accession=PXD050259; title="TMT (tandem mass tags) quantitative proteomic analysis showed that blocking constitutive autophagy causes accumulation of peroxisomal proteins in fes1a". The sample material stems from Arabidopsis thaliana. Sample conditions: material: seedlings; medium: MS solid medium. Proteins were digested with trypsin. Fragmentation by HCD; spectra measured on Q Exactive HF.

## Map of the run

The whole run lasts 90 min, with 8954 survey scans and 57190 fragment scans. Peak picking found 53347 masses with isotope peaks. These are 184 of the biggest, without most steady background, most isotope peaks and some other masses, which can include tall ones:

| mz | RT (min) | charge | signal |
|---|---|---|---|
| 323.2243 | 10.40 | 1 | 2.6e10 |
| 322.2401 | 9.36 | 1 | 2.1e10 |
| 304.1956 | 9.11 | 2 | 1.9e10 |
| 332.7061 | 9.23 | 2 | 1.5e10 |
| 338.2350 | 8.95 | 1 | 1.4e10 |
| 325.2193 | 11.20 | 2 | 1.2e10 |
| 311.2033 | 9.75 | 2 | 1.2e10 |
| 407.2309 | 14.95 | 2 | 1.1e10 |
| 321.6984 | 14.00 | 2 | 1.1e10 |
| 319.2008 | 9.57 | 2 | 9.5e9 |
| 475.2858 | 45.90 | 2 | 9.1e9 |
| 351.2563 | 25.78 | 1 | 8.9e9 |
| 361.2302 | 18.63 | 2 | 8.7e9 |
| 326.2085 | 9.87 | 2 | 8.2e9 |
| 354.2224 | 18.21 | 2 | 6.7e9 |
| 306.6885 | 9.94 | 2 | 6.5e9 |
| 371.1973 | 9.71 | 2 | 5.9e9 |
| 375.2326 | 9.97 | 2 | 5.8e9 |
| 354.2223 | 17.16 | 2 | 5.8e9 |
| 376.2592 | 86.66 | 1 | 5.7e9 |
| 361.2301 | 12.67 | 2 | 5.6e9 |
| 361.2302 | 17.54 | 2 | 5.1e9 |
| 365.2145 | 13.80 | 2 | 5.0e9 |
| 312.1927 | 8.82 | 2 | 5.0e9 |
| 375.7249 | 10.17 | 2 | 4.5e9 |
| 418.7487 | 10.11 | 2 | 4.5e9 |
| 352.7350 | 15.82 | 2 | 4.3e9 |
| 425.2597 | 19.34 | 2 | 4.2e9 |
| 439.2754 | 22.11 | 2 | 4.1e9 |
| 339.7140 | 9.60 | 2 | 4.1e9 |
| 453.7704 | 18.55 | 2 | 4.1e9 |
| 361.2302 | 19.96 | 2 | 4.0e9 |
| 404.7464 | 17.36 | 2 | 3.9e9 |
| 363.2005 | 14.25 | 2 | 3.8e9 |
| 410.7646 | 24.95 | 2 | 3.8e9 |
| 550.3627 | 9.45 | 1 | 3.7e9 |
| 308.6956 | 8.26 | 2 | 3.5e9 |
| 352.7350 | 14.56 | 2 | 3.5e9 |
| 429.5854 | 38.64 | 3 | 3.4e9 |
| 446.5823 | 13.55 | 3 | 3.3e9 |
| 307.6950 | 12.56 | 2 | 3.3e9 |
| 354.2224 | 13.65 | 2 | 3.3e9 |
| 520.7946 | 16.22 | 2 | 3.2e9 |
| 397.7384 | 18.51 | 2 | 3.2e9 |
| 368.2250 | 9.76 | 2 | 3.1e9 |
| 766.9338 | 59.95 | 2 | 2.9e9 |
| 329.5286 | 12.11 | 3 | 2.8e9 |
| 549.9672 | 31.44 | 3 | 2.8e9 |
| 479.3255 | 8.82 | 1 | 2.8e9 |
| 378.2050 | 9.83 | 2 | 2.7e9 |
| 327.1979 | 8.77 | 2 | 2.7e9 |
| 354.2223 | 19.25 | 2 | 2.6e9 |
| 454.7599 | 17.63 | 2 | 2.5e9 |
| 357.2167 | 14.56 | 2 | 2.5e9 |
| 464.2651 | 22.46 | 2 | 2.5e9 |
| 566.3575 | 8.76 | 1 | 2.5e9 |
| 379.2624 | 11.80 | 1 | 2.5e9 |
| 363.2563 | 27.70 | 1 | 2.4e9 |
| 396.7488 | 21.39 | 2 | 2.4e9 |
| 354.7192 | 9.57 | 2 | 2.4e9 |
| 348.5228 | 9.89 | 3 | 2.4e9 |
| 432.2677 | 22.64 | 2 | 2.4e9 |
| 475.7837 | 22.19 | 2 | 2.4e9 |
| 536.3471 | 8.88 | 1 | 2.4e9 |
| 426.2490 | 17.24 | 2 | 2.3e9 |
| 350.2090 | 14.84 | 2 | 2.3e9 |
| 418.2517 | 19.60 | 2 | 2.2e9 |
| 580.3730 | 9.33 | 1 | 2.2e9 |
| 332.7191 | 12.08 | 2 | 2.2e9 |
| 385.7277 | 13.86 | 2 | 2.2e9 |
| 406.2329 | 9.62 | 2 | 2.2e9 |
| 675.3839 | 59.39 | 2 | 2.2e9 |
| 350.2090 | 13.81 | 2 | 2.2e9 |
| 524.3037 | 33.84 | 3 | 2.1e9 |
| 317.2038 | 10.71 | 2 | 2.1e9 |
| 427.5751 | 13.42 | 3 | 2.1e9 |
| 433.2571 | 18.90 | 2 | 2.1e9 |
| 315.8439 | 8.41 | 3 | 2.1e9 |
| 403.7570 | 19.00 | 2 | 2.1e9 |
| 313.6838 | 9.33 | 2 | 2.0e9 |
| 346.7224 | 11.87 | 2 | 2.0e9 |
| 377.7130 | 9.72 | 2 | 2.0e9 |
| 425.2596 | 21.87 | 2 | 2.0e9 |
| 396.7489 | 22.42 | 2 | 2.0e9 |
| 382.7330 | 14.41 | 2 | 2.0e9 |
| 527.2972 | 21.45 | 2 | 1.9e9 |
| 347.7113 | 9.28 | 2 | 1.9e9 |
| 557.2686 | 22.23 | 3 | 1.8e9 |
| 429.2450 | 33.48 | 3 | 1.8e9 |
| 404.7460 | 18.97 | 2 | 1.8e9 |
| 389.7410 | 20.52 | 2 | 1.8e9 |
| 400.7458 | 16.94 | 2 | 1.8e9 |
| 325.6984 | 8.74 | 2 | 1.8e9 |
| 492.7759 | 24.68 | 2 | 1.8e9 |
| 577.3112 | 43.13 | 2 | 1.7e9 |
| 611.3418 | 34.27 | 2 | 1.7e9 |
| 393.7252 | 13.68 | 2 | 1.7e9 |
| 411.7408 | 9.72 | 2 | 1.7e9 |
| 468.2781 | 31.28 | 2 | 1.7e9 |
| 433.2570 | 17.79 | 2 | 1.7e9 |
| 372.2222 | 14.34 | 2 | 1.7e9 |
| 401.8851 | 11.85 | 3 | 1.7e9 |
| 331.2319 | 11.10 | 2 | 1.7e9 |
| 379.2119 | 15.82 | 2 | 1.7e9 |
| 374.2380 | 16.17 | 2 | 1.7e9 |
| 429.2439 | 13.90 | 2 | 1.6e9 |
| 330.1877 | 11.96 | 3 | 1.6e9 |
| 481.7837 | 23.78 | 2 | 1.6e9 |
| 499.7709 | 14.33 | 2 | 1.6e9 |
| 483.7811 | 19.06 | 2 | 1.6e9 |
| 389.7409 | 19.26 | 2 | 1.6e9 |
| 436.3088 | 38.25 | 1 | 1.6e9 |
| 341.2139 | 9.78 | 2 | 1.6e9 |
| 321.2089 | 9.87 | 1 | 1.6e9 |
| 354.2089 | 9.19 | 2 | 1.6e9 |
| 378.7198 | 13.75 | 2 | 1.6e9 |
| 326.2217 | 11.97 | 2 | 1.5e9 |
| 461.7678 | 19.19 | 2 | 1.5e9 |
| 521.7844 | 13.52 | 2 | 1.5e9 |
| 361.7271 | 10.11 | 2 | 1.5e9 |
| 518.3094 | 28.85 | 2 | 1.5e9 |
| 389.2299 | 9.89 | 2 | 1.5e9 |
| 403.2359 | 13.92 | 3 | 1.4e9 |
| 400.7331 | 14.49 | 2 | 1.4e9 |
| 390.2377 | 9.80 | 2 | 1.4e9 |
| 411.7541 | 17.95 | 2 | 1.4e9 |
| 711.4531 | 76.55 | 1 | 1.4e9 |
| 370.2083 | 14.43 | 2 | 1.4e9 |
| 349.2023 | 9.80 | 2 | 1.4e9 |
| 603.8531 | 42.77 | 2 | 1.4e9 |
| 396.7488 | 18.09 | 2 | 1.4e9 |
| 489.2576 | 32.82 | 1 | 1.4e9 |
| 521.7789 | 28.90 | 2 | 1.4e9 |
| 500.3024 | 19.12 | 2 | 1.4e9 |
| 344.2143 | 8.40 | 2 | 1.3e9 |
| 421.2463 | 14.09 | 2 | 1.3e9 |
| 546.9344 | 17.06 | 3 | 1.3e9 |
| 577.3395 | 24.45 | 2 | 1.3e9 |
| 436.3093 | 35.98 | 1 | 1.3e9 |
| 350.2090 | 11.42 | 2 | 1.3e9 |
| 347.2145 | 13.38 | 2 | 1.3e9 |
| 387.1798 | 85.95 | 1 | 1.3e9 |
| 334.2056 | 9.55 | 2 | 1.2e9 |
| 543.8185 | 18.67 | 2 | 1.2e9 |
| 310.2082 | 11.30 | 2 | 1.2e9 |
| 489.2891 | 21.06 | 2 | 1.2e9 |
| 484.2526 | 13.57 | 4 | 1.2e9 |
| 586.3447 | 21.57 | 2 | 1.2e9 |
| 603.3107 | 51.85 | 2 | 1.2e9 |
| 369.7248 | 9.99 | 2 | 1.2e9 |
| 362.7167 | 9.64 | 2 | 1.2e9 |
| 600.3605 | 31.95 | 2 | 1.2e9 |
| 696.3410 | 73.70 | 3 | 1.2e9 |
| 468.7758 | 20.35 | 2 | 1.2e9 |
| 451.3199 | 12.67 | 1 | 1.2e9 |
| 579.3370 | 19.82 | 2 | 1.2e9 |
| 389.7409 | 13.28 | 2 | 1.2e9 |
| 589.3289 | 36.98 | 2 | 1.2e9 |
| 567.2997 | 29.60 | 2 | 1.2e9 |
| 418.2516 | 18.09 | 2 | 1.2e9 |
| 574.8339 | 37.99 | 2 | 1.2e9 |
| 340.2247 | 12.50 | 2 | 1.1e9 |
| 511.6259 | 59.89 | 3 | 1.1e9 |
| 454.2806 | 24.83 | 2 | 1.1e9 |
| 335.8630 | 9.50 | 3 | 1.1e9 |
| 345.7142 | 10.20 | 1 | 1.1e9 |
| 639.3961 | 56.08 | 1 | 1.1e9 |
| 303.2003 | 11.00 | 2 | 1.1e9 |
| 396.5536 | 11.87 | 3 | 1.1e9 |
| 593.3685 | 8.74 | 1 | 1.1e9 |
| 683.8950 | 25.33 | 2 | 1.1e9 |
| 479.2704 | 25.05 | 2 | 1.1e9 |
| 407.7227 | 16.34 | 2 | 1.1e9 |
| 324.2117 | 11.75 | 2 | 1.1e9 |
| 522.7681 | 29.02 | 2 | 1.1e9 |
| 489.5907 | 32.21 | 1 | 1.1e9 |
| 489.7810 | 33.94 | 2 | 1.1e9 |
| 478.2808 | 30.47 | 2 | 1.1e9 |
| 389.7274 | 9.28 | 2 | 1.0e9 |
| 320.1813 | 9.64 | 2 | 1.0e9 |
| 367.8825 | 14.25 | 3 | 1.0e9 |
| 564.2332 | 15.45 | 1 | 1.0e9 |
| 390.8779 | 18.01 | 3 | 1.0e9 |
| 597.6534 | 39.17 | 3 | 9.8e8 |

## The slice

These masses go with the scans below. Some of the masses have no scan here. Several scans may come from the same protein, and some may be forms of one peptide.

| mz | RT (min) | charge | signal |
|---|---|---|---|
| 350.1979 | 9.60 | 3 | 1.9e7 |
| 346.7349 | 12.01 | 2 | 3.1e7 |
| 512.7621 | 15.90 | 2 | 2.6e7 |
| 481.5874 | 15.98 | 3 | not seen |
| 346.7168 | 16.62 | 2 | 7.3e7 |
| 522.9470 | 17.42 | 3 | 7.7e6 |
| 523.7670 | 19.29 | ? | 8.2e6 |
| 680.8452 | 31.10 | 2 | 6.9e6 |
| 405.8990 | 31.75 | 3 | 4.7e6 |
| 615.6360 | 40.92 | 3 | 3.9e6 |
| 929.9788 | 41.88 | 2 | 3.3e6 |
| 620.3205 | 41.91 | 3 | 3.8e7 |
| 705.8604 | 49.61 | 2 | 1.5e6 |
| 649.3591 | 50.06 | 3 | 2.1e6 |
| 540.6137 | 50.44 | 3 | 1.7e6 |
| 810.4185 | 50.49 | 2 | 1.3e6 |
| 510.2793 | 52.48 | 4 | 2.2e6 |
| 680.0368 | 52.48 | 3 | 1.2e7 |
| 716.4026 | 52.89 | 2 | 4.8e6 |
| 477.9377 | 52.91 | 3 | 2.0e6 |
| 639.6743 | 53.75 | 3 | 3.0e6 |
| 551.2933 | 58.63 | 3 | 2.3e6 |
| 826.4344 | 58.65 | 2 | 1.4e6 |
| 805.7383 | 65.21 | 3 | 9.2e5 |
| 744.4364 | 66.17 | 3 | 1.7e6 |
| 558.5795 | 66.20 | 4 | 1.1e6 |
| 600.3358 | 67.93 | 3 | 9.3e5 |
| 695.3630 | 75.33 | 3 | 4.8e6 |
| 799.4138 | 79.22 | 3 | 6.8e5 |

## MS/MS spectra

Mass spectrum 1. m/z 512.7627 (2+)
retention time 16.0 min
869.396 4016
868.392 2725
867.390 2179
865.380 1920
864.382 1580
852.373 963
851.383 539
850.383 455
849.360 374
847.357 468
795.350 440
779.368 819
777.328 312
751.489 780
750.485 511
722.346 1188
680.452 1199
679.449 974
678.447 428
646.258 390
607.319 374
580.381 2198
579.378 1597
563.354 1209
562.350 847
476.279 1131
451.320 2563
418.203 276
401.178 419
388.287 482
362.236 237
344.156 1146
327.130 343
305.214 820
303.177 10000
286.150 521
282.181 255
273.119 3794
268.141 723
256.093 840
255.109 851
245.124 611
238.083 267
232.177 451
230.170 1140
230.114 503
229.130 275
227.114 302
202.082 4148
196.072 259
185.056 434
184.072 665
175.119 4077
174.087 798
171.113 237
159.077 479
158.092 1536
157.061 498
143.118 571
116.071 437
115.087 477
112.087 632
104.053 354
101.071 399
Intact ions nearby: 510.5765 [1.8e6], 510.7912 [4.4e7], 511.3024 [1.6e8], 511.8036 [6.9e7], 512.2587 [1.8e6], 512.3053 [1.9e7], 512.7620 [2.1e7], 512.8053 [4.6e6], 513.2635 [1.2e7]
Peaks accounted for:
mz,ion
175.119,y1 +R
303.177,y3 +GA
418.203,y4 +D
362.236,b1 +(+304.21)-G
476.279,b2 +N
607.319,b3 +M
722.346,b4 +D
779.368,b5 +G
158.092,y1-NH3
229.130,y2-NH3
286.150,y3-NH3
401.178,y4-NH3
646.258,y6-NH3
104.053,immonium M
112.087,immonium R-NH3
305.214,whole tag
Assignment: (+304.21)-GNMDGAR
Est. probability: 0.99
Next best: none

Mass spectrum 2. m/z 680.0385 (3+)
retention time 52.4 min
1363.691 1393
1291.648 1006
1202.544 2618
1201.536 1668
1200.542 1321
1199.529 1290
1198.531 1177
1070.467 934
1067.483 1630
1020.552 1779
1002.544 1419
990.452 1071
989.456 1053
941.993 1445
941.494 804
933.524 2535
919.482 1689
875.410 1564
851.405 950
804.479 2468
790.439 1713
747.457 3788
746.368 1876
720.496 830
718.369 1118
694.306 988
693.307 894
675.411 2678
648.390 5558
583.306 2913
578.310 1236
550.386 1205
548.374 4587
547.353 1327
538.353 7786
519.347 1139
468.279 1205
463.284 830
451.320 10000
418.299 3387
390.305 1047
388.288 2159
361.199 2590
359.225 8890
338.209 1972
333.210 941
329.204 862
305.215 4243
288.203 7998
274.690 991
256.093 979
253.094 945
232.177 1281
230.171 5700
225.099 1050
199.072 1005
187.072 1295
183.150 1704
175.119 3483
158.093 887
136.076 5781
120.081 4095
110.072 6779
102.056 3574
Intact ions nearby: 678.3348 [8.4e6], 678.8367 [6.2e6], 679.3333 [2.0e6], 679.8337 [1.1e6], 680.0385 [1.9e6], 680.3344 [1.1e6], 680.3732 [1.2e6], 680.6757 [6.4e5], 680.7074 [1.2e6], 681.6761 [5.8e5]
Peaks accounted for:
mz,ion
451.320,y1 +K(+304.21)
538.353,y2 +S
675.411,y3 +H
338.209,y3++
790.439,y4 +D
919.482,y5 +E
1291.648,y9
418.299,b1 +(+304.21)-I
519.347,b2 +T
648.390,b3 +E
747.457,b4 +V
804.479,b5 +G
933.524,b6 +E
1020.552,b7 +S
1363.691,b10 +VED
329.204,y3-H2O++
1002.544,b7-H2O
390.305,a1
102.056,immonium E
110.072,immonium H
305.215,whole tag
Assignment: (+304.21)-ITEVGESVEDHSK(+304.21)
Est. probability: 0.99
Next best: none

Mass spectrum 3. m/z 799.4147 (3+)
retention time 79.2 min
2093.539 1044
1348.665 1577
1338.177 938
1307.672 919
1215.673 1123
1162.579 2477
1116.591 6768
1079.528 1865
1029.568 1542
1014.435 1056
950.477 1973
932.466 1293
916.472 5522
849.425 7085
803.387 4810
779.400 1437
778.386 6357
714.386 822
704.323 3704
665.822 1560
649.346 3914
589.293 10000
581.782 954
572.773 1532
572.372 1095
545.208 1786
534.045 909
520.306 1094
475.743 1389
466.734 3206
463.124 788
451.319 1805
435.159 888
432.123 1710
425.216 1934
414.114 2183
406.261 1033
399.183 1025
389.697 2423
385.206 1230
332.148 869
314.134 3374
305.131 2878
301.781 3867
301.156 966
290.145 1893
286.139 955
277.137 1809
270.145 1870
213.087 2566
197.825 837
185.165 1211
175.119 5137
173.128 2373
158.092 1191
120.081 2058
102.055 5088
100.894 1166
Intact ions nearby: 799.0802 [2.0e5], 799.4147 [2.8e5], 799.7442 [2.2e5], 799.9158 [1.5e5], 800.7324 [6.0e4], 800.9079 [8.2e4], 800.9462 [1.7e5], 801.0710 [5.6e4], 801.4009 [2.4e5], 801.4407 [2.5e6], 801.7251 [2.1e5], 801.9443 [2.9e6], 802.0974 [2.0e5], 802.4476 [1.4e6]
Peaks accounted for:
mz,ion
175.119,y1 +R
290.145,y2 +D
589.293,y5 +GLE
704.323,y6 +D
803.387,y7 +V
916.472,y8 +L
1029.568,y9 +I
1116.591,y10 +S
1215.673,y11 +V
406.261,b1 +(+304.21)-T
520.306,b2 +N
649.346,b3 +E
778.386,b4 +E
849.425,b5 +A
950.477,b6 +T
1079.528,b7 +E
158.092,y1-NH3
932.466,b6-H2O
1348.665,b10-H2O
286.139,int DGL
385.206,int LVDG
102.055,immonium E
Assignment: (+304.21)-TNEEATETVSILVDGLEDR picked at isotope +1
Est. probability: 0.99
Next best: none

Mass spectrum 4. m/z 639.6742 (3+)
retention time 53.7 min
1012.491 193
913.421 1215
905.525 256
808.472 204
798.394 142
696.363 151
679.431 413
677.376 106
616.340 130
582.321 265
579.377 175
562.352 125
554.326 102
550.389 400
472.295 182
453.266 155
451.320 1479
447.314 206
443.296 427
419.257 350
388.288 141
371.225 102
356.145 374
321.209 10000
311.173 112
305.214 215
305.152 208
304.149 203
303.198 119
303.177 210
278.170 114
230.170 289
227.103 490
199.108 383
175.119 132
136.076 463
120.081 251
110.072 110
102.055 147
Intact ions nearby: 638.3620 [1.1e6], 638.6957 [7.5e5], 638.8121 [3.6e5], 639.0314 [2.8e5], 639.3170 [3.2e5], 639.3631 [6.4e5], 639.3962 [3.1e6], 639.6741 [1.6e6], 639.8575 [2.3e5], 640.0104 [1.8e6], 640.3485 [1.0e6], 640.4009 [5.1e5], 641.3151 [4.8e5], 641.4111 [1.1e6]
Peaks accounted for:
mz,ion
451.320,y1 +K(+304.21)
550.389,y2 +V
679.431,y3 +E
808.472,y4 +E
905.525,y5 +P
453.266,y5++
419.257,b1 +(+304.21)-N
582.321,b2 +Y
798.394,b4 +TD
913.421,b5 +D
1012.491,b6 +V
554.326,a2
356.145,int PEE
102.055,immonium E
136.076,immonium Y
305.214,whole tag
Assignment: (+304.21)-NYTDDVPEEVK(+304.21)
Est. probability: 0.99
Next best: none

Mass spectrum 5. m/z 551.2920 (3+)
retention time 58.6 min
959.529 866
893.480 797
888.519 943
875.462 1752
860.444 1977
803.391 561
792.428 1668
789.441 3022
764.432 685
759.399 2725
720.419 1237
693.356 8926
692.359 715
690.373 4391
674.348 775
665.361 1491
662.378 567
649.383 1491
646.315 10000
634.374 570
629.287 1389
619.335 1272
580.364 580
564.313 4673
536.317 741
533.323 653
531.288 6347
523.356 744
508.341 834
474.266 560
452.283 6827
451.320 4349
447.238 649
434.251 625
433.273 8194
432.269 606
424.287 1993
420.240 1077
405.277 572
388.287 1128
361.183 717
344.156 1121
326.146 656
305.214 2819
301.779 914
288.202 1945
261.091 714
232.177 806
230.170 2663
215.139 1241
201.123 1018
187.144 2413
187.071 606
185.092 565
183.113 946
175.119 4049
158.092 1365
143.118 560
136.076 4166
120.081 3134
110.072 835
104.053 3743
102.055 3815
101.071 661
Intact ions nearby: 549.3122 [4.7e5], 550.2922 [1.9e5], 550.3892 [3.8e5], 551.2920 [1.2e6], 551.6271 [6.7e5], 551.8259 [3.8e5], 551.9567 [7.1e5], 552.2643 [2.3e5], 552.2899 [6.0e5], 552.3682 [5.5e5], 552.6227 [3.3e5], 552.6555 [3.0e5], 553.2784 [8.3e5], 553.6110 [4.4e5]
Peaks accounted for:
mz,ion
175.119,y1 +R
361.183,y3 +GE
474.266,y4 +I
531.288,y5 +G
646.315,y6 +N(+0.98)
759.399,y7 +I
860.444,y8 +T
433.273,b1 +(+304.21)-Q
564.313,b2 +M
693.356,b3 +E
792.428,b4 +V
893.480,b5 +T
158.092,y1-NH3
344.156,y3-NH3
629.287,y6-NH3
875.462,b5-H2O
405.277,a1
536.317,a2
665.361,a3
764.432,a4
183.113,int VT-H2O
187.071,int GE
187.144,int TI-CO
201.123,int VT
215.139,int TI
261.091,int ME
101.071,immonium Q
102.055,immonium E
104.053,immonium M
305.214,whole tag
Assignment: (+304.21)-QMEVTIN(+0.98)GIGER
Est. probability: 0.99
Next best: none

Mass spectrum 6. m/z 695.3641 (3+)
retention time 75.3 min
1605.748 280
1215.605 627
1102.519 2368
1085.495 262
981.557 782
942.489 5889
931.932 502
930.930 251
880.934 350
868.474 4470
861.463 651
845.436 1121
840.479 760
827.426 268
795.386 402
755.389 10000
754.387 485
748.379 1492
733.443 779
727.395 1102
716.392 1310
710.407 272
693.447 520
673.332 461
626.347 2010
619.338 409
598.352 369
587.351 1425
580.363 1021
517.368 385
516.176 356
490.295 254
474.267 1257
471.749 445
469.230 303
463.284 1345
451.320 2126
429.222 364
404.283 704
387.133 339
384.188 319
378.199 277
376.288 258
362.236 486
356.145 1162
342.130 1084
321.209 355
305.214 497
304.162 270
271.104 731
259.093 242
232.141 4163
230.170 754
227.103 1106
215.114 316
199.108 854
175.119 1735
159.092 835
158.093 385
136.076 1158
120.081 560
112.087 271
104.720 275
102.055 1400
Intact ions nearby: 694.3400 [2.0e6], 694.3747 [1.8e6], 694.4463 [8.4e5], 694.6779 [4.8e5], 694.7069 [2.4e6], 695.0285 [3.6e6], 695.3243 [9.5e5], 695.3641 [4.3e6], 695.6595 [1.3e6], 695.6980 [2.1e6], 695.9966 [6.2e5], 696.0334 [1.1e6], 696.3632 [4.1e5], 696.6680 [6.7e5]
Peaks accounted for:
mz,ion
175.119,y1 +R
304.162,y2 +E
474.267,y4 +GL
587.351,y5 +I
716.392,y6 +E
845.436,y7 +E
942.489,y8 +P
471.749,y8++
1102.519,y9 +C(+57.02)
1215.605,y10 +I
362.236,b1 +(+304.21)-G
463.284,b2 +T
626.347,b3 +Y
755.389,b4 +E
868.474,b5 +I
981.557,b6 +I
158.093,y1-NH3
827.426,y7-H2O
1085.495,y9-NH3
598.352,a3
727.395,a4
840.479,a5
199.108,int PE-CO
227.103,int PE
259.093,int EE
356.145,int PEE
387.133,int C(+57.02)PE
469.230,int PEEI
516.176,int C(+57.02)PEE
102.055,immonium E
112.087,immonium R-NH3
136.076,immonium Y
305.214,whole tag
Assignment: (+304.21)-GTYEIIC(+57.02)PEEIGLER picked at isotope +1
Est. probability: 0.99
Next best: none

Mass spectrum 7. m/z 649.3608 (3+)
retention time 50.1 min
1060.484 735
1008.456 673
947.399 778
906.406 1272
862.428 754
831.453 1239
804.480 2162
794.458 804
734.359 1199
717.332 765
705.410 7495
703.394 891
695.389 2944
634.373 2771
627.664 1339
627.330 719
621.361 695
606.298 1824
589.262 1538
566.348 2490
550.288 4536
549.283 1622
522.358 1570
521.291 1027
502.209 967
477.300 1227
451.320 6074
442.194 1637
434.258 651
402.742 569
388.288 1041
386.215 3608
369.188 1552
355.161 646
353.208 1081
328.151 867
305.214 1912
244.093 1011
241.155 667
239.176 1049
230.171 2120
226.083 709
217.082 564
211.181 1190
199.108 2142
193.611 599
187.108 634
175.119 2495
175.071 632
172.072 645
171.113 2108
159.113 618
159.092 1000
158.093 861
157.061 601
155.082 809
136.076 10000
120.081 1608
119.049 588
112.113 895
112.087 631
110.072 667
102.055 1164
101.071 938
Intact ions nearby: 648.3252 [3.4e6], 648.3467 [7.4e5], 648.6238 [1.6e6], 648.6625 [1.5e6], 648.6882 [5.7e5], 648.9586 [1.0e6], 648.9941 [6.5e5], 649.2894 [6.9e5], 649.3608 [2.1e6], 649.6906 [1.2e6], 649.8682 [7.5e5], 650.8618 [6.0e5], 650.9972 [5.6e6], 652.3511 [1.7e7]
Peaks accounted for:
mz,ion
451.320,y1 +K(+304.21)
566.348,y2 +D
695.389,y3 +E
794.458,y4 +V
434.258,b1 +(+304.21)-E
521.291,b2 +S
634.373,b3 +L
705.410,b4 +A
804.480,b5 +V
102.055,immonium E
305.214,whole tag
Assignment: (+304.21)-ESLAVSSSSVEDK(+304.21)
Est. probability: 0.99
Next best: none

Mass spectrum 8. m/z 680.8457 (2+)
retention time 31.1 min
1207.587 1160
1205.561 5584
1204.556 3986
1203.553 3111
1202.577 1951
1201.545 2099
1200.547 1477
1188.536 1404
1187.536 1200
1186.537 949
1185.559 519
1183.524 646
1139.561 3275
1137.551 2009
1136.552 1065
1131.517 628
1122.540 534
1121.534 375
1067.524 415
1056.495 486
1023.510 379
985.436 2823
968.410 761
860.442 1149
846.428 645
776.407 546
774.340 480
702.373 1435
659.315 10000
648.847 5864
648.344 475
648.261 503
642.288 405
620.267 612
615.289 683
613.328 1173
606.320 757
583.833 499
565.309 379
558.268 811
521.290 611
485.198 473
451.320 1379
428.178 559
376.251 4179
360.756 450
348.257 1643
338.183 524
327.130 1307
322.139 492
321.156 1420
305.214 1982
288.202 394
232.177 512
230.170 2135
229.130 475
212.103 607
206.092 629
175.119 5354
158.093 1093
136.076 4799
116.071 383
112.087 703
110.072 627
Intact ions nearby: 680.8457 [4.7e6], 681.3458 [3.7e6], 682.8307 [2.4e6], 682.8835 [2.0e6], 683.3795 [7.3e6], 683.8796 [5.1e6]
Peaks accounted for:
mz,ion
175.119,y1 +R
288.202,y2 +L
565.309,y4 +NY
521.290,b2 +(+304.21)-SE
158.093,y1-NH3
648.344,y5-CH4SO
776.407,y6-CH4SO
846.428,b5-CH4SO
648.847,parent-CH4SO++
112.087,immonium R-NH3
136.076,immonium Y
305.214,whole tag
Assignment: (+304.21)-SEQM(+15.99)NYLR
Est. probability: 0.50
Next best: none

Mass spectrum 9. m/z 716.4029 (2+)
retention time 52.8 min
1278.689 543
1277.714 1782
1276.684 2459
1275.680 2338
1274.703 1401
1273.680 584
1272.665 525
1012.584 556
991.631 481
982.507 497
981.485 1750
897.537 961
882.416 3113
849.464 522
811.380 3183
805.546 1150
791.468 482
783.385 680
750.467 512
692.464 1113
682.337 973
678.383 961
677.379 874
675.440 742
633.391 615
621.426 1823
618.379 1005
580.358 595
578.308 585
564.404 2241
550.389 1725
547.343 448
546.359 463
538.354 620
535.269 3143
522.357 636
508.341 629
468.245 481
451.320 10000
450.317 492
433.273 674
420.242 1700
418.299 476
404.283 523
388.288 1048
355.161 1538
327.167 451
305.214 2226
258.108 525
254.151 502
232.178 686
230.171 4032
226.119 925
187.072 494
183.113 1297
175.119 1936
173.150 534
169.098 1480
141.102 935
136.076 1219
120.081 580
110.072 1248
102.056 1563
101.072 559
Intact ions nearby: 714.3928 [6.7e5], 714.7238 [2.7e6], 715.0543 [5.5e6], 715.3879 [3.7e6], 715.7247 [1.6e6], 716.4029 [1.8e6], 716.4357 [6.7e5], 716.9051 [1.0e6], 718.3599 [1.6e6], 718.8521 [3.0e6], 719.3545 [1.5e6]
Peaks accounted for:
mz,ion
451.320,y1 +K(+304.21)
550.389,y2 +V
621.426,y3 +A
750.467,y4 +E
897.537,y5 +F
420.242,b1 +(+304.21)-D
535.269,b2 +D
682.337,b3 +F
811.380,b4 +E
882.416,b5 +A
981.485,b6 +V
783.385,a4
102.056,immonium E
120.081,immonium F
305.214,whole tag
Assignment: (+304.21)-DDFEAVK(+304.21)
Est. probability: 0.99
Next best: none

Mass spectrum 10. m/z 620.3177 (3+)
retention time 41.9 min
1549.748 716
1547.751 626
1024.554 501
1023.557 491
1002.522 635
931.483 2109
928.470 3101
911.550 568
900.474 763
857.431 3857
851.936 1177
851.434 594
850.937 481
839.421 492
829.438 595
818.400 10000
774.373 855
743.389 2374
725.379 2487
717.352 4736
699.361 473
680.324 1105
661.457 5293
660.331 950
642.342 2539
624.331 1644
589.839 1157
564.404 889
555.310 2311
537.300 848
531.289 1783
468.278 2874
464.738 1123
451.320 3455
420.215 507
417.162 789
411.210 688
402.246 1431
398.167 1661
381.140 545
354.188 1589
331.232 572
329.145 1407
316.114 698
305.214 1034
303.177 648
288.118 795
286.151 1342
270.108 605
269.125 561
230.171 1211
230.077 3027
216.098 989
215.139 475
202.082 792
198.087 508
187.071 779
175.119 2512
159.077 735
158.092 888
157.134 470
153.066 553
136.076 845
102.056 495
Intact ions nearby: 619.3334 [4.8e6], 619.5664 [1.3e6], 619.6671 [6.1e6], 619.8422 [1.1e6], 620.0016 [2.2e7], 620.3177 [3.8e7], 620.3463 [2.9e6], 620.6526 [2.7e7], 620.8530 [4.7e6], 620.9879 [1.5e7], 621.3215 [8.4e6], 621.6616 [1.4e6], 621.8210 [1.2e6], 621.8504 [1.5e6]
Peaks accounted for:
mz,ion
175.119,y1 +R
303.177,y2 +Q
402.246,y3 +V
531.289,y4 +E
660.331,y5 +E
717.352,y6 +G
818.400,y7 +T
931.483,y8 +I
1002.522,y9 +A
468.278,b1 +(+304.21)-Y
555.310,b2 +S
642.342,b3 +S
743.389,b4 +T
857.431,b5 +N
928.470,b6 +A
158.092,y1-NH3
286.151,y2-NH3
537.300,b2-H2O
624.331,b3-H2O
725.379,b4-H2O
839.421,b5-H2O
829.438,a5
900.474,a6
159.077,int TG
187.071,int GE
198.087,int TN-H2O
215.139,int IT
216.098,int TN
270.108,int TGE-H2O
288.118,int TGE
316.114,int GEE
417.162,int TGEE
102.056,immonium E
136.076,immonium Y
305.214,whole tag
Assignment: (+304.21)-YSSTNAITGEEVQR
Est. probability: 0.99
Next best: none

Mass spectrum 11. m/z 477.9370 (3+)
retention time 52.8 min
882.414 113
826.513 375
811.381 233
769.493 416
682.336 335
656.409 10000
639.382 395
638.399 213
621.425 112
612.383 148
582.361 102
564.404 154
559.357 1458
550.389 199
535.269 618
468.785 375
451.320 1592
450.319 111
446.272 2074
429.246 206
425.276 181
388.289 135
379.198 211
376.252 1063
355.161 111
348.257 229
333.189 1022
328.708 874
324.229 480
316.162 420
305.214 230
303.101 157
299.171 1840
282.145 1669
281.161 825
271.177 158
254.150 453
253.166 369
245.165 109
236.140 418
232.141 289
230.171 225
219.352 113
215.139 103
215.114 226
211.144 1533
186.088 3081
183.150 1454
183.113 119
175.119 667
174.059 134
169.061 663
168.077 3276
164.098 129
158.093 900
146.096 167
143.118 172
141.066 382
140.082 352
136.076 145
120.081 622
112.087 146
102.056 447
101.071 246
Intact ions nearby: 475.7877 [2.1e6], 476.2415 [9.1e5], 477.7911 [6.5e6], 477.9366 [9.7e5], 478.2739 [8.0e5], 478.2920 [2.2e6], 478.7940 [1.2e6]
Same neutral mass as scan 9, in a different charge state and at about the same time. Recurring here: that scan's b2, b3, b4, b5, y1, y2 and y3.
Peaks accounted for:
mz,ion
451.320,y1 +K(+304.21)
550.389,y2 +V
621.425,y3 +A
535.269,b2 +(+304.21)-DD
682.336,b3 +F
811.381,b4 +E
882.414,b5 +A
102.056,immonium E
120.081,immonium F
305.214,whole tag
Assignment: (+304.21)-DDFEAVK(+304.21)
Est. probability: 0.90
Next best: none

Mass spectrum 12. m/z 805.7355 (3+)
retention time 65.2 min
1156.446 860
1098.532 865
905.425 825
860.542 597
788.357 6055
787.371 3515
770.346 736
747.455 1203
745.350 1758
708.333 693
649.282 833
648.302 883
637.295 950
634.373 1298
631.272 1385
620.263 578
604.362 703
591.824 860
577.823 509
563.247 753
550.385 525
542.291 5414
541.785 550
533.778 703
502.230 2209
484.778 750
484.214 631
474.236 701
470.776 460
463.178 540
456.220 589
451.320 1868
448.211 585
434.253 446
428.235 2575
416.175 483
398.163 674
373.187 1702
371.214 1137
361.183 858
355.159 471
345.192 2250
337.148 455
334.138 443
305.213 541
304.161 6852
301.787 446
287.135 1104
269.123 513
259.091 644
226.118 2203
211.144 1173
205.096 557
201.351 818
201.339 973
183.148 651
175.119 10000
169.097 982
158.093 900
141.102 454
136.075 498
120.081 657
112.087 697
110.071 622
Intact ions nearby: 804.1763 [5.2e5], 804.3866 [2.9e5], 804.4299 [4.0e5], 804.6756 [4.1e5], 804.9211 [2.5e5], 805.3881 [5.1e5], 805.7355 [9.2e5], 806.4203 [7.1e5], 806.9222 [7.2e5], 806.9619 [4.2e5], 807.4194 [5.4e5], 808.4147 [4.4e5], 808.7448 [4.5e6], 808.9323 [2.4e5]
Peaks accounted for:
mz,ion
175.119,y1 +R
361.183,y3 +AD
448.211,y4 +S
563.247,y5 +D
1156.446,y10
434.253,b1 +(+304.21)-E
634.373,b3 +VT
747.455,b4 +L
860.542,b5 +L
158.093,y1-NH3
456.220,int QNVN
112.087,immonium R-NH3
136.075,immonium Y
305.213,whole tag
Assignment: (+304.21)-EVTLLGQNVNSYNDDSADR picked at isotope +1
Est. probability: 0.95
Next best: none

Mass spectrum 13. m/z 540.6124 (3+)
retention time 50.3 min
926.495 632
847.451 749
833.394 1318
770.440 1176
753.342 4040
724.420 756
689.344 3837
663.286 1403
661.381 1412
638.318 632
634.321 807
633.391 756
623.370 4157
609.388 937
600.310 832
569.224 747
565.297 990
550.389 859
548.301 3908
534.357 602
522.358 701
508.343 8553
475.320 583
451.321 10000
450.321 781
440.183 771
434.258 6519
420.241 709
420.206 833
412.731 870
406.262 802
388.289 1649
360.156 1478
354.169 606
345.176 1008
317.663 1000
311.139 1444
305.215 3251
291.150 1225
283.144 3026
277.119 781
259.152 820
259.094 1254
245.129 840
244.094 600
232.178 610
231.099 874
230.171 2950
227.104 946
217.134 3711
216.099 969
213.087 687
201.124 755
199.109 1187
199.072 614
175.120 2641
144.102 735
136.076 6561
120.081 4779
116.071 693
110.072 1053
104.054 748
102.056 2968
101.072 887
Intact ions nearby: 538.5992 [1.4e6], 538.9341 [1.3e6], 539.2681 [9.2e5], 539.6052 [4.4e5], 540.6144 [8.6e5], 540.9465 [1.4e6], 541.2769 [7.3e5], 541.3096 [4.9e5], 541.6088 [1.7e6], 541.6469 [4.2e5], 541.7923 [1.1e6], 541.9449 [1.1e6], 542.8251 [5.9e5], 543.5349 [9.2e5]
Peaks accounted for:
mz,ion
451.321,y1 +K(+304.21)
508.343,y2 +G
623.370,y3 +D
770.440,y4 +F
434.258,b1 +(+304.21)-E
638.318,b3 +M(+15.99)G
753.342,b4 +D
689.344,b4-CH4SO
406.262,a1
360.156,int DPF
102.056,immonium E
104.054,immonium M
120.081,immonium F
305.215,whole tag
Assignment: (+304.21)-EM(+15.99)GDPFDGK(+304.21)
Est. probability: 0.99
Next best: none

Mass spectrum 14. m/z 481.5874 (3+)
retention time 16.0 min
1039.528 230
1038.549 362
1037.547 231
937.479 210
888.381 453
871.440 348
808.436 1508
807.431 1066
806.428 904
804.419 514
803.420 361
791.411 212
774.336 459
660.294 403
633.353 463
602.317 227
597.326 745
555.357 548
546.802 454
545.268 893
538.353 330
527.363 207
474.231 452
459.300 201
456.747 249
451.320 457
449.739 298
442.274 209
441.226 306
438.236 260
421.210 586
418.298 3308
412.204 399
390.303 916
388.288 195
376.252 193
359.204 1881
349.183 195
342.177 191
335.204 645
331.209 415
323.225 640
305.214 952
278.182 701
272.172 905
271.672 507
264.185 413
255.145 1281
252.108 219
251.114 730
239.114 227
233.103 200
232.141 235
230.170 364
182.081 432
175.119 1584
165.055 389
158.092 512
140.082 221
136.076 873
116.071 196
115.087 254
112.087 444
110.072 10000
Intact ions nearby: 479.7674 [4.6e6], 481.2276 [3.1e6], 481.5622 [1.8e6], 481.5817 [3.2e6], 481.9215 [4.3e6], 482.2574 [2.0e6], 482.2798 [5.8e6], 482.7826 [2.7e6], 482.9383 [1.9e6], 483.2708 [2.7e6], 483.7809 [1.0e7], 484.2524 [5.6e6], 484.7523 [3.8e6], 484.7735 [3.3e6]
Peaks accounted for:
mz,ion
175.119,y1 +R
272.172,y2 +P
359.204,y3 +S
474.231,y4 +D
545.268,y5 +A
660.294,y6 +D
774.336,y7 +N
888.381,y8 +N
418.298,b1 +(+304.21)-L
555.357,b2 +H
278.182,b2++
335.204,b3++ +N
449.739,b5++ +ND
158.092,y1-NH3
255.145,y2-NH3
342.177,y3-NH3
441.226,b5-NH3++
390.303,a1
527.363,a2
252.108,int HN
110.072,immonium H
112.087,immonium R-NH3
305.214,whole tag
Assignment: (+304.21)-LHNNDADSPR
Est. probability: 0.90
Next best: none

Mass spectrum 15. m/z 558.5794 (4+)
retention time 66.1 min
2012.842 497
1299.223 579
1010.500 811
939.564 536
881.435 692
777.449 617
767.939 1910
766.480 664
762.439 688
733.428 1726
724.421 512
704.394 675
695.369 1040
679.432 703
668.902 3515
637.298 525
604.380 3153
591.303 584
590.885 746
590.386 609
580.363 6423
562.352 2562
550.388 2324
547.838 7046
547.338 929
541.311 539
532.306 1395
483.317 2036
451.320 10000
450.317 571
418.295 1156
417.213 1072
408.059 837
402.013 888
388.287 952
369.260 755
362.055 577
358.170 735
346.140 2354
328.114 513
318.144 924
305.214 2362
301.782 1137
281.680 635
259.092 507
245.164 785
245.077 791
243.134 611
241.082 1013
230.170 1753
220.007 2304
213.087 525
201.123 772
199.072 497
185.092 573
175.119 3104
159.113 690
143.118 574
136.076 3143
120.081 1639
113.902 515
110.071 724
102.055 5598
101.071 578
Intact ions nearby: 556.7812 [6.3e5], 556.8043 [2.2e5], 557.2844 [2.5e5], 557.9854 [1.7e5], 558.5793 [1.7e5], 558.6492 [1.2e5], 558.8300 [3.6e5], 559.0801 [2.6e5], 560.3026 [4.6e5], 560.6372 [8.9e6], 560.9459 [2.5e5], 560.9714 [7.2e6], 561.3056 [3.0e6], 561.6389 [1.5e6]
Peaks accounted for:
mz,ion
451.320,y1 +K(+304.21)
580.363,y2 +E
679.432,y3 +V
369.260,b1++ +(+304.21)-K(+304.21)
483.317,b3++ +VE
547.838,b4++ +E
604.380,b5++ +I
668.902,b6++ +E
733.428,b7++ +E
562.352,y2-H2O
281.680,y2-H2O++
724.421,b7-H2O++
767.939,b8-H2O++
241.082,int EE-H2O
243.134,int EI
259.092,int EE
102.055,immonium E
305.214,whole tag
Assignment: (+304.21)-K(+304.21)VEEIEESVEK(+304.21)
Est. probability: 0.99
Next best: none

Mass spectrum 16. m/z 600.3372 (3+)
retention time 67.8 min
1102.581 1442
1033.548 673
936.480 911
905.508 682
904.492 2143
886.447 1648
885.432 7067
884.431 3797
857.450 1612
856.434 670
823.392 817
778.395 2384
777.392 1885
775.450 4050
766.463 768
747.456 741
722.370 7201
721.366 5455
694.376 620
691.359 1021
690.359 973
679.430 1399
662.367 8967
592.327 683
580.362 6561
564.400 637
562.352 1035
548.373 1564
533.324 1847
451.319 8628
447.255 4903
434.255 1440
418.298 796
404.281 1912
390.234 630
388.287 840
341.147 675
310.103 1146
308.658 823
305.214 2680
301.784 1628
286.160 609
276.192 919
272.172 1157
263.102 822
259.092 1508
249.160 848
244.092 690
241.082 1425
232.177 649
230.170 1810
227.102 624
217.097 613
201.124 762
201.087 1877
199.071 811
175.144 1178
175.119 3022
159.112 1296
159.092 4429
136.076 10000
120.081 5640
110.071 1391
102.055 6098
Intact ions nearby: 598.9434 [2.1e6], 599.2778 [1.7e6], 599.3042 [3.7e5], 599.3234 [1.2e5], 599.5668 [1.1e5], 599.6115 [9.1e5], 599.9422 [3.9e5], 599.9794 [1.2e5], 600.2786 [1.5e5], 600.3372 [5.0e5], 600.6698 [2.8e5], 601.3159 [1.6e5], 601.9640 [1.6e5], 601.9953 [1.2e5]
Relative to scan 15, this peptide measures about 432.30 Da lighter. The peaks in common include that scan's y1, y2 and y3.
Peaks accounted for:
mz,ion
451.319,y1 +K(+304.21)
580.362,y2 +E
679.430,y3 +V
766.463,y4 +S
404.281,b1 +(+304.21)-V
533.324,b2 +E
662.367,b3 +E
775.450,b4 +I
904.492,b5 +E
562.352,y2-H2O
747.456,a4
102.055,immonium E
305.214,whole tag
Assignment: (+304.21)-VEEIEESVEK(+304.21)
Est. probability: 0.99
Next best: none

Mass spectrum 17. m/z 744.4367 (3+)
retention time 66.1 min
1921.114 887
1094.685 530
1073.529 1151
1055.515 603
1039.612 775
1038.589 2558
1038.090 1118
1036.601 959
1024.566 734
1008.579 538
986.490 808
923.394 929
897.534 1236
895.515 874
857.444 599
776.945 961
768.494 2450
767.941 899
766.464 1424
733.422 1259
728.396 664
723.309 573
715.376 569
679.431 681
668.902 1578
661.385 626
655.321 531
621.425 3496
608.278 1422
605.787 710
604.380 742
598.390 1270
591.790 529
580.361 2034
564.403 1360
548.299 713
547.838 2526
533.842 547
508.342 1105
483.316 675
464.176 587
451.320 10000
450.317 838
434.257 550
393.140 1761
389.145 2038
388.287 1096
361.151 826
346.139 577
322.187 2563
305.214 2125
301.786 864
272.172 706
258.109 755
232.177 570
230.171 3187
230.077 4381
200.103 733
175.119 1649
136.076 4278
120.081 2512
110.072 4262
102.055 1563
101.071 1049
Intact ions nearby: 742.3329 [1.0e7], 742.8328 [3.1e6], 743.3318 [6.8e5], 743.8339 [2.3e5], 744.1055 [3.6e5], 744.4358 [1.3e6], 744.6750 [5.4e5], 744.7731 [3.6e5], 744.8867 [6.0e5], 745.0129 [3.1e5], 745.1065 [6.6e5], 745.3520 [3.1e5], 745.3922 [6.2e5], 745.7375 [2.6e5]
Same neutral mass as scan 15, in a different charge state and at about the same time. Recurring here: that scan's b3++, b4++, b5++, b6++, b7++, y1, y2 and y3.
Peaks accounted for:
mz,ion
451.320,y1 +K(+304.21)
580.361,y2 +E
679.431,y3 +V
766.464,y4 +S
895.515,y5 +E
483.316,b3++ +(+304.21)-K(+304.21)VE
1094.685,b4 +E
547.838,b4++
604.380,b5++ +I
668.902,b6++ +E
733.422,b7++ +E
776.945,b8++ +S
767.941,b8-H2O++
102.055,immonium E
305.214,whole tag
Assignment: (+304.21)-K(+304.21)VEEIEESVEK(+304.21)
Est. probability: 0.99
Next best: none

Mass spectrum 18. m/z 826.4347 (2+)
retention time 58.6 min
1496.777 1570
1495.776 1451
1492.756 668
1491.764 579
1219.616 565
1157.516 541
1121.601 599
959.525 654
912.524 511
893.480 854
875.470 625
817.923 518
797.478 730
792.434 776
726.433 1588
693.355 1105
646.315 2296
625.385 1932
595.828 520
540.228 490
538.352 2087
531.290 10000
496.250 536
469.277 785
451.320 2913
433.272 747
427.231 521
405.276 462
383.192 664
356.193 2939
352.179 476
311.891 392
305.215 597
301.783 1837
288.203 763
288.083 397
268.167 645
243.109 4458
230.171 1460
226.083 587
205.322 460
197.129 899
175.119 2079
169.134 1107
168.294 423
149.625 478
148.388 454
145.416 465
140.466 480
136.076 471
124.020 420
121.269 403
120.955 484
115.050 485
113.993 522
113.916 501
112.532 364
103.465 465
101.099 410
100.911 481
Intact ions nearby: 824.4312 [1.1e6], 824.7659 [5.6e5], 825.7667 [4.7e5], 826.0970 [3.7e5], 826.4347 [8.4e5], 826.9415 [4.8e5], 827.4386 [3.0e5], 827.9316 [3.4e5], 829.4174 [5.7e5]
The same neutral mass as scan 5, in a different charge state and at about the same time. Recurring here: scan 5's b1, b3, b4, b5, y1, y5 and y6.
Peaks accounted for:
mz,ion
175.119,y1 +R
531.290,y5
646.315,y6 +N(+0.98)
959.525,y9 +VTI
1219.616,y11 +ME
433.272,b1 +(+304.21)-Q
693.355,b3 +ME
792.434,b4 +V
893.480,b5 +T
1121.601,b7 +IN(+0.98)
875.470,b5-H2O
405.276,a1
817.923,parent-NH3++
305.215,whole tag
Assignment: (+304.21)-QMEVTIN(+0.98)GIGER
Est. probability: 0.99
Next best: none

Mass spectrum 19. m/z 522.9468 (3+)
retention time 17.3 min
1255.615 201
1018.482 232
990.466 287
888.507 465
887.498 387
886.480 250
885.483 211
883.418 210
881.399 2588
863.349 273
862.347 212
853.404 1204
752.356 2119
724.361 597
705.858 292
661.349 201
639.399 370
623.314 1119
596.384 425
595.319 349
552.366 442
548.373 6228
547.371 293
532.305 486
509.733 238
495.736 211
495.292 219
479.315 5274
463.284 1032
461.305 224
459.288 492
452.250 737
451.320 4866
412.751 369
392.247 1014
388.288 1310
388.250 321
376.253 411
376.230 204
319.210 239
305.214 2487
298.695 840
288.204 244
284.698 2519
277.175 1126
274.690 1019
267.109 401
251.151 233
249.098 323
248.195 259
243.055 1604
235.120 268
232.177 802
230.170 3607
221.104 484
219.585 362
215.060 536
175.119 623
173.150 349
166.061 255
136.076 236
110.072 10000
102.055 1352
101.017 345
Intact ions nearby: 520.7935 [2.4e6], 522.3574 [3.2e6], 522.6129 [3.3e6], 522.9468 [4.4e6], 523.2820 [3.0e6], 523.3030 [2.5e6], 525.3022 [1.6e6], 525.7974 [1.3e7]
Peaks accounted for:
mz,ion
451.320,y1 +K(+304.21)
548.373,y2 +P
274.690,y2++
392.247,b1 +(+304.21)-S
463.284,b2 +A
623.314,b3 +C(+57.02)
752.356,b4 +E
881.399,b5 +E
509.733,b6++ +H
595.319,a3
724.361,a4
853.404,a5
235.120,int HP
249.098,int EH-H2O
267.109,int EH
102.055,immonium E
110.072,immonium H
305.214,whole tag
Assignment: (+304.21)-SAC(+57.02)EEHPK(+304.21) picked at isotope +1
Est. probability: 0.99
Next best: none

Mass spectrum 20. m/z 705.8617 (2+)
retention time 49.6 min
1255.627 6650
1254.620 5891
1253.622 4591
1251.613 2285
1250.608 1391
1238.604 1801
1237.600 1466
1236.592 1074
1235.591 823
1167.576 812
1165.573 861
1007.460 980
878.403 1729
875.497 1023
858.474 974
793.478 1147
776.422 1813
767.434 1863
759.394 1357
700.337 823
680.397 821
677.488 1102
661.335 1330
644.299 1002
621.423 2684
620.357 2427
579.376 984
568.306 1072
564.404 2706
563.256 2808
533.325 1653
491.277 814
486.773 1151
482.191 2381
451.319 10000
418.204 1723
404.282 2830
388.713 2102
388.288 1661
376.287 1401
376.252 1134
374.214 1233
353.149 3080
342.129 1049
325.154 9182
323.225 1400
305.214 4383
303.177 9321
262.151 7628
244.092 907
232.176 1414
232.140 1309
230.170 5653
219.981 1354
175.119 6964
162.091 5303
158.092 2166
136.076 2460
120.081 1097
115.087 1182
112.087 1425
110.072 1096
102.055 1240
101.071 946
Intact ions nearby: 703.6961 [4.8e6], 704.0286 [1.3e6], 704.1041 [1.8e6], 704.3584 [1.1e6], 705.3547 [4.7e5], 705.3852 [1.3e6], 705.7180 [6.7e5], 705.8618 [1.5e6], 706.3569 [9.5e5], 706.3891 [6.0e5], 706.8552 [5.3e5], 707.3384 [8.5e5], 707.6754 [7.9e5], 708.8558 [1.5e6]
Peaks accounted for:
mz,ion
175.119,y1 +R
232.140,y2 +G
303.177,y3 +A
418.204,y4 +D
644.299,y6 +PE
878.403,y8 +FS
404.282,b1 +(+304.21)-V
533.325,b2 +E
680.397,b3 +F
767.434,b4 +S
1236.592,b9
158.092,y1-NH3
376.287,a1
244.092,int DAG
342.129,int PED
102.055,immonium E
112.087,immonium R-NH3
120.081,immonium F
305.214,whole tag
1237.600,b9 isotope
1238.604,b9 2nd isotope
Assignment: (+304.21)-VEFSPEDAGR
Est. probability: 0.99
Next best: none

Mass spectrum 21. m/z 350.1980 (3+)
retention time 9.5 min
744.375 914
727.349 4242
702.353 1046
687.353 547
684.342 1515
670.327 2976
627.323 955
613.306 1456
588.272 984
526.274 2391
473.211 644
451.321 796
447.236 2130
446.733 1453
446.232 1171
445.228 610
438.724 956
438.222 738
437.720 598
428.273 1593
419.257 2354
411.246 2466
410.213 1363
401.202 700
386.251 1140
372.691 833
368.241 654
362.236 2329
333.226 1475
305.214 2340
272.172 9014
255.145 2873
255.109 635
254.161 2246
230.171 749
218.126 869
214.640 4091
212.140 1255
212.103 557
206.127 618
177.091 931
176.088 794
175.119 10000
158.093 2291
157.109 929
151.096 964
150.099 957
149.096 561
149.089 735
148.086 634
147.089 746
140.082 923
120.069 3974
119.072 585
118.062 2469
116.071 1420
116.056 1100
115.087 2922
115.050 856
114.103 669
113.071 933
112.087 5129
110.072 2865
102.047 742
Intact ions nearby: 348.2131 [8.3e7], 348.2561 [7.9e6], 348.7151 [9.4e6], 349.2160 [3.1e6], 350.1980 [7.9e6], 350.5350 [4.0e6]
Peaks accounted for:
mz,ion
175.119,y1 +R
272.172,y2 +P
428.273,y3 +R
214.640,y3++
687.353,y6 +GSD
362.236,b1 +(+304.21)-G
419.257,b2 +G
157.109,y1-H2O
158.093,y1-NH3
254.161,y2-H2O
255.145,y2-NH3
411.246,y3-NH3
206.127,y3-NH3++
526.274,y4-NH3
613.306,y5-NH3
670.327,y6-NH3
112.087,immonium R-NH3
305.214,whole tag
Assignment: (+304.21)-GGSDRPR
Est. probability: 0.99
Next best: none

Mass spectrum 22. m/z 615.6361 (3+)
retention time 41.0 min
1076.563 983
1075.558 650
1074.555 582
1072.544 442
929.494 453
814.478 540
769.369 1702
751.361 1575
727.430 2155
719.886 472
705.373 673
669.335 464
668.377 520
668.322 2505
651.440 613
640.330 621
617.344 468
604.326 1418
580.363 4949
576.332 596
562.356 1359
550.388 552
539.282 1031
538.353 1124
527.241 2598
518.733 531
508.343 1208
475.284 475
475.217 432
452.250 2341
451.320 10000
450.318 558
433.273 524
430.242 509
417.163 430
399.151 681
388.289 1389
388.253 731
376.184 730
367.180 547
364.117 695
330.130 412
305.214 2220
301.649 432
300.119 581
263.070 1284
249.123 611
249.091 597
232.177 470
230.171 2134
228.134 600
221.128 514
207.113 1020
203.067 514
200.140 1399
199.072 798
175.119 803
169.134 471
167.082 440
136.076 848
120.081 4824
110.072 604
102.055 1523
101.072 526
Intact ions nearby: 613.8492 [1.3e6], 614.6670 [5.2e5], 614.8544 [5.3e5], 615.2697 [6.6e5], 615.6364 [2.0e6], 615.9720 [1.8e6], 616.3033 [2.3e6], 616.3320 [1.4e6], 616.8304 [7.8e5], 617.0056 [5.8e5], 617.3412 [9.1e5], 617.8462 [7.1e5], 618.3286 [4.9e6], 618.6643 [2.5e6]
Peaks accounted for:
mz,ion
451.320,y1 +K(+304.21)
580.363,y2 +E
727.430,y3 +F
929.494,y5 +DS
452.250,b1 +(+304.21)-M(+15.99)
539.282,b2 +S
668.322,b3 +E
769.369,b4 +T
562.356,y2-H2O
475.284,b2-CH4SO
604.326,b3-CH4SO
705.373,b4-CH4SO
751.361,b4-H2O
640.330,a3
203.067,int DS
249.091,int TM(+15.99)
263.070,int M(+15.99)D
364.117,int TM(+15.99)D
102.055,immonium E
120.081,immonium F
305.214,whole tag
Assignment: (+304.21)-M(+15.99)SETM(+15.99)DSFEK(+304.21)
Est. probability: 0.99
Next best: none

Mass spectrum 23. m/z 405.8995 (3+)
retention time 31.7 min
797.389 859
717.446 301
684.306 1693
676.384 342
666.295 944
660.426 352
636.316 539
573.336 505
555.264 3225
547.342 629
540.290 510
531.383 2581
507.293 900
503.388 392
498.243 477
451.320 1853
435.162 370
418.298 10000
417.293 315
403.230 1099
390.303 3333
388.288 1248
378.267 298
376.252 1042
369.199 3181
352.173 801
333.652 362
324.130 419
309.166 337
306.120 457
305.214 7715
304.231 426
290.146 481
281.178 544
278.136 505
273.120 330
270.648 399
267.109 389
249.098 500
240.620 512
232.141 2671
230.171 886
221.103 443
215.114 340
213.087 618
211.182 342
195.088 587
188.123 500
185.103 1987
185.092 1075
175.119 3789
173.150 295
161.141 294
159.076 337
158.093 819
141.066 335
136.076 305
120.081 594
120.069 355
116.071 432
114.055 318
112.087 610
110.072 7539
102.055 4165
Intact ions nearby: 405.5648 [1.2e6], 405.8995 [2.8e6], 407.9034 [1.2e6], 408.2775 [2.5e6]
Peaks accounted for:
mz,ion
175.119,y1 +R
232.141,y2 +G
369.199,y3 +H
185.103,y3++
498.243,y4 +E
555.264,y5 +G
278.136,y5++
684.306,y6 +E
797.389,y7 +L
418.298,b1 +(+304.21)-L
531.383,b2 +L
660.426,b3 +E
717.446,b4 +G
158.093,y1-NH3
215.114,y2-NH3
352.173,y3-NH3
240.620,y4-H2O++
666.295,y6-H2O
333.652,y6-H2O++
390.303,a1
503.388,a2
195.088,int HG
249.098,int EH-H2O
267.109,int EH
306.120,int GEH-H2O
324.130,int GEH
102.055,immonium E
110.072,immonium H
112.087,immonium R-NH3
305.214,whole tag
Assignment: (+304.21)-LLEGEHGR picked at isotope +1
Est. probability: 0.99
Next best: none

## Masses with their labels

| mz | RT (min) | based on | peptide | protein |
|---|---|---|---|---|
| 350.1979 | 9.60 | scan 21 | (+304.21)-GGSDRPR | Surfeit locus protein 6 (A0A654FYJ4) |
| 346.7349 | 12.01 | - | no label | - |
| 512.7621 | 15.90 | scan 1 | (+304.21)-GNMDGAR | CHMP1A (or a close relative) |
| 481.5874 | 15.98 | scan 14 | (+304.21)-LHNNDADSPR | IGPS |
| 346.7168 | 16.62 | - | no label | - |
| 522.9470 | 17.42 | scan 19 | (+304.21)-SAC(+57.02)EEHPK(+304.21) picked at isotope +1 | At3g28270 |
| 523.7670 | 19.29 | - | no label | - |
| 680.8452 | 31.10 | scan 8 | (+304.21)-SEQM(+15.99)NYLR (uncertain) | CHMP1A (or a close relative), if the peptide is right |
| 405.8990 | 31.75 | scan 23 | (+304.21)-LLEGEHGR picked at isotope +1 | IGPS |
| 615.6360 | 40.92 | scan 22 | (+304.21)-M(+15.99)SETM(+15.99)DSFEK(+304.21) | CHMP1A (or a close relative) |
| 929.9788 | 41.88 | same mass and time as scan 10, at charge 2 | (+304.21)-YSSTNAITGEEVQR | IPMS1 |
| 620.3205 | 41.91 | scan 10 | (+304.21)-YSSTNAITGEEVQR | IPMS1 |
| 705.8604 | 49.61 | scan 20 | (+304.21)-VEFSPEDAGR | IPMS1 (or a close relative) |
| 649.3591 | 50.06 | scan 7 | (+304.21)-ESLAVSSSSVEDK(+304.21) | IGPS |
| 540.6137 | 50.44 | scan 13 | (+304.21)-EM(+15.99)GDPFDGK(+304.21) | At3g28270 |
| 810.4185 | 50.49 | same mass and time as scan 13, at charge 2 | (+304.21)-EM(+15.99)GDPFDGK(+304.21) | At3g28270 |
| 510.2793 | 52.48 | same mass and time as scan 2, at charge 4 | (+304.21)-ITEVGESVEDHSK(+304.21) | At3g28270 |
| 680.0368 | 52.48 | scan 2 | (+304.21)-ITEVGESVEDHSK(+304.21) | At3g28270 |
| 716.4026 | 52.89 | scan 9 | (+304.21)-DDFEAVK(+304.21) | IPMS1 (or a close relative) |
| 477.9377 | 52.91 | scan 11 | (+304.21)-DDFEAVK(+304.21) | IPMS1 (or a close relative) |
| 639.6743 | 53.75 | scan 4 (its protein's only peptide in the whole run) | (+304.21)-NYTDDVPEEVK(+304.21) | At4g36390 (rests on one peptide) |
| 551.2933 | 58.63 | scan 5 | (+304.21)-QMEVTIN(+0.98)GIGER | IPMS1 |
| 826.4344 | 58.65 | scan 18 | (+304.21)-QMEVTIN(+0.98)GIGER | IPMS1 |
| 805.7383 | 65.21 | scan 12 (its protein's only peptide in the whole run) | (+304.21)-EVTLLGQNVNSYNDDSADR picked at isotope +1 | At4g36390 (rests on one peptide) |
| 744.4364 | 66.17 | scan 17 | (+304.21)-K(+304.21)VEEIEESVEK(+304.21) | At3g28270 |
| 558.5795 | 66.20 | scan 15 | (+304.21)-K(+304.21)VEEIEESVEK(+304.21) | At3g28270 |
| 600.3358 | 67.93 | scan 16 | (+304.21)-VEEIEESVEK(+304.21) | At3g28270 |
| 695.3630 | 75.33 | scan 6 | (+304.21)-GTYEIIC(+57.02)PEEIGLER picked at isotope +1 | IPMS1 |
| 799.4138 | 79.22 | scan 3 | (+304.21)-TNEEATETVSILVDGLEDR picked at isotope +1 | At3g28270 |

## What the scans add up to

- Scans 1 and 22: 2 peptides of ESCRT-related protein CHMP1A (CHMP1A, Q8LE58). These scans cover residues 46-52 and 114-123 of its 203 residues. Each could also come from a close relative. Scan 8 may belong here too.
- Scans 2, 3, 13, 15, 16, 17 and 19: 6 peptides of UPF0496 protein At3g28270 (At3g28270, Q9LHD9). These scans cover residues 21-28, 163-171, 276-286, 290-308 and 347-359 of its 374 residues.
- Scans 4 and 12: 2 peptides of CDK5RAP1-like protein (At4g36390, Q8H0V1). These scans cover residues 334-352 and 508-518 of its 640 residues.
- Scans 5, 6, 9, 10, 11, 18 and 20: 5 peptides of 2-isopropylmalate synthase 1, chloroplastic (IPMS1, Q9LPR4). These scans cover residues 137-143, 229-238, 317-328, 404-418 and 572-585 of its 631 residues. 2 of the peptides could also come from a close relative.
- Scans 7, 14 and 23: 3 peptides of Indole-3-glycerol phosphate synthase, chloroplastic (IGPS, P49572). These scans cover residues 60-72, 118-127 and 336-343 of its 402 residues.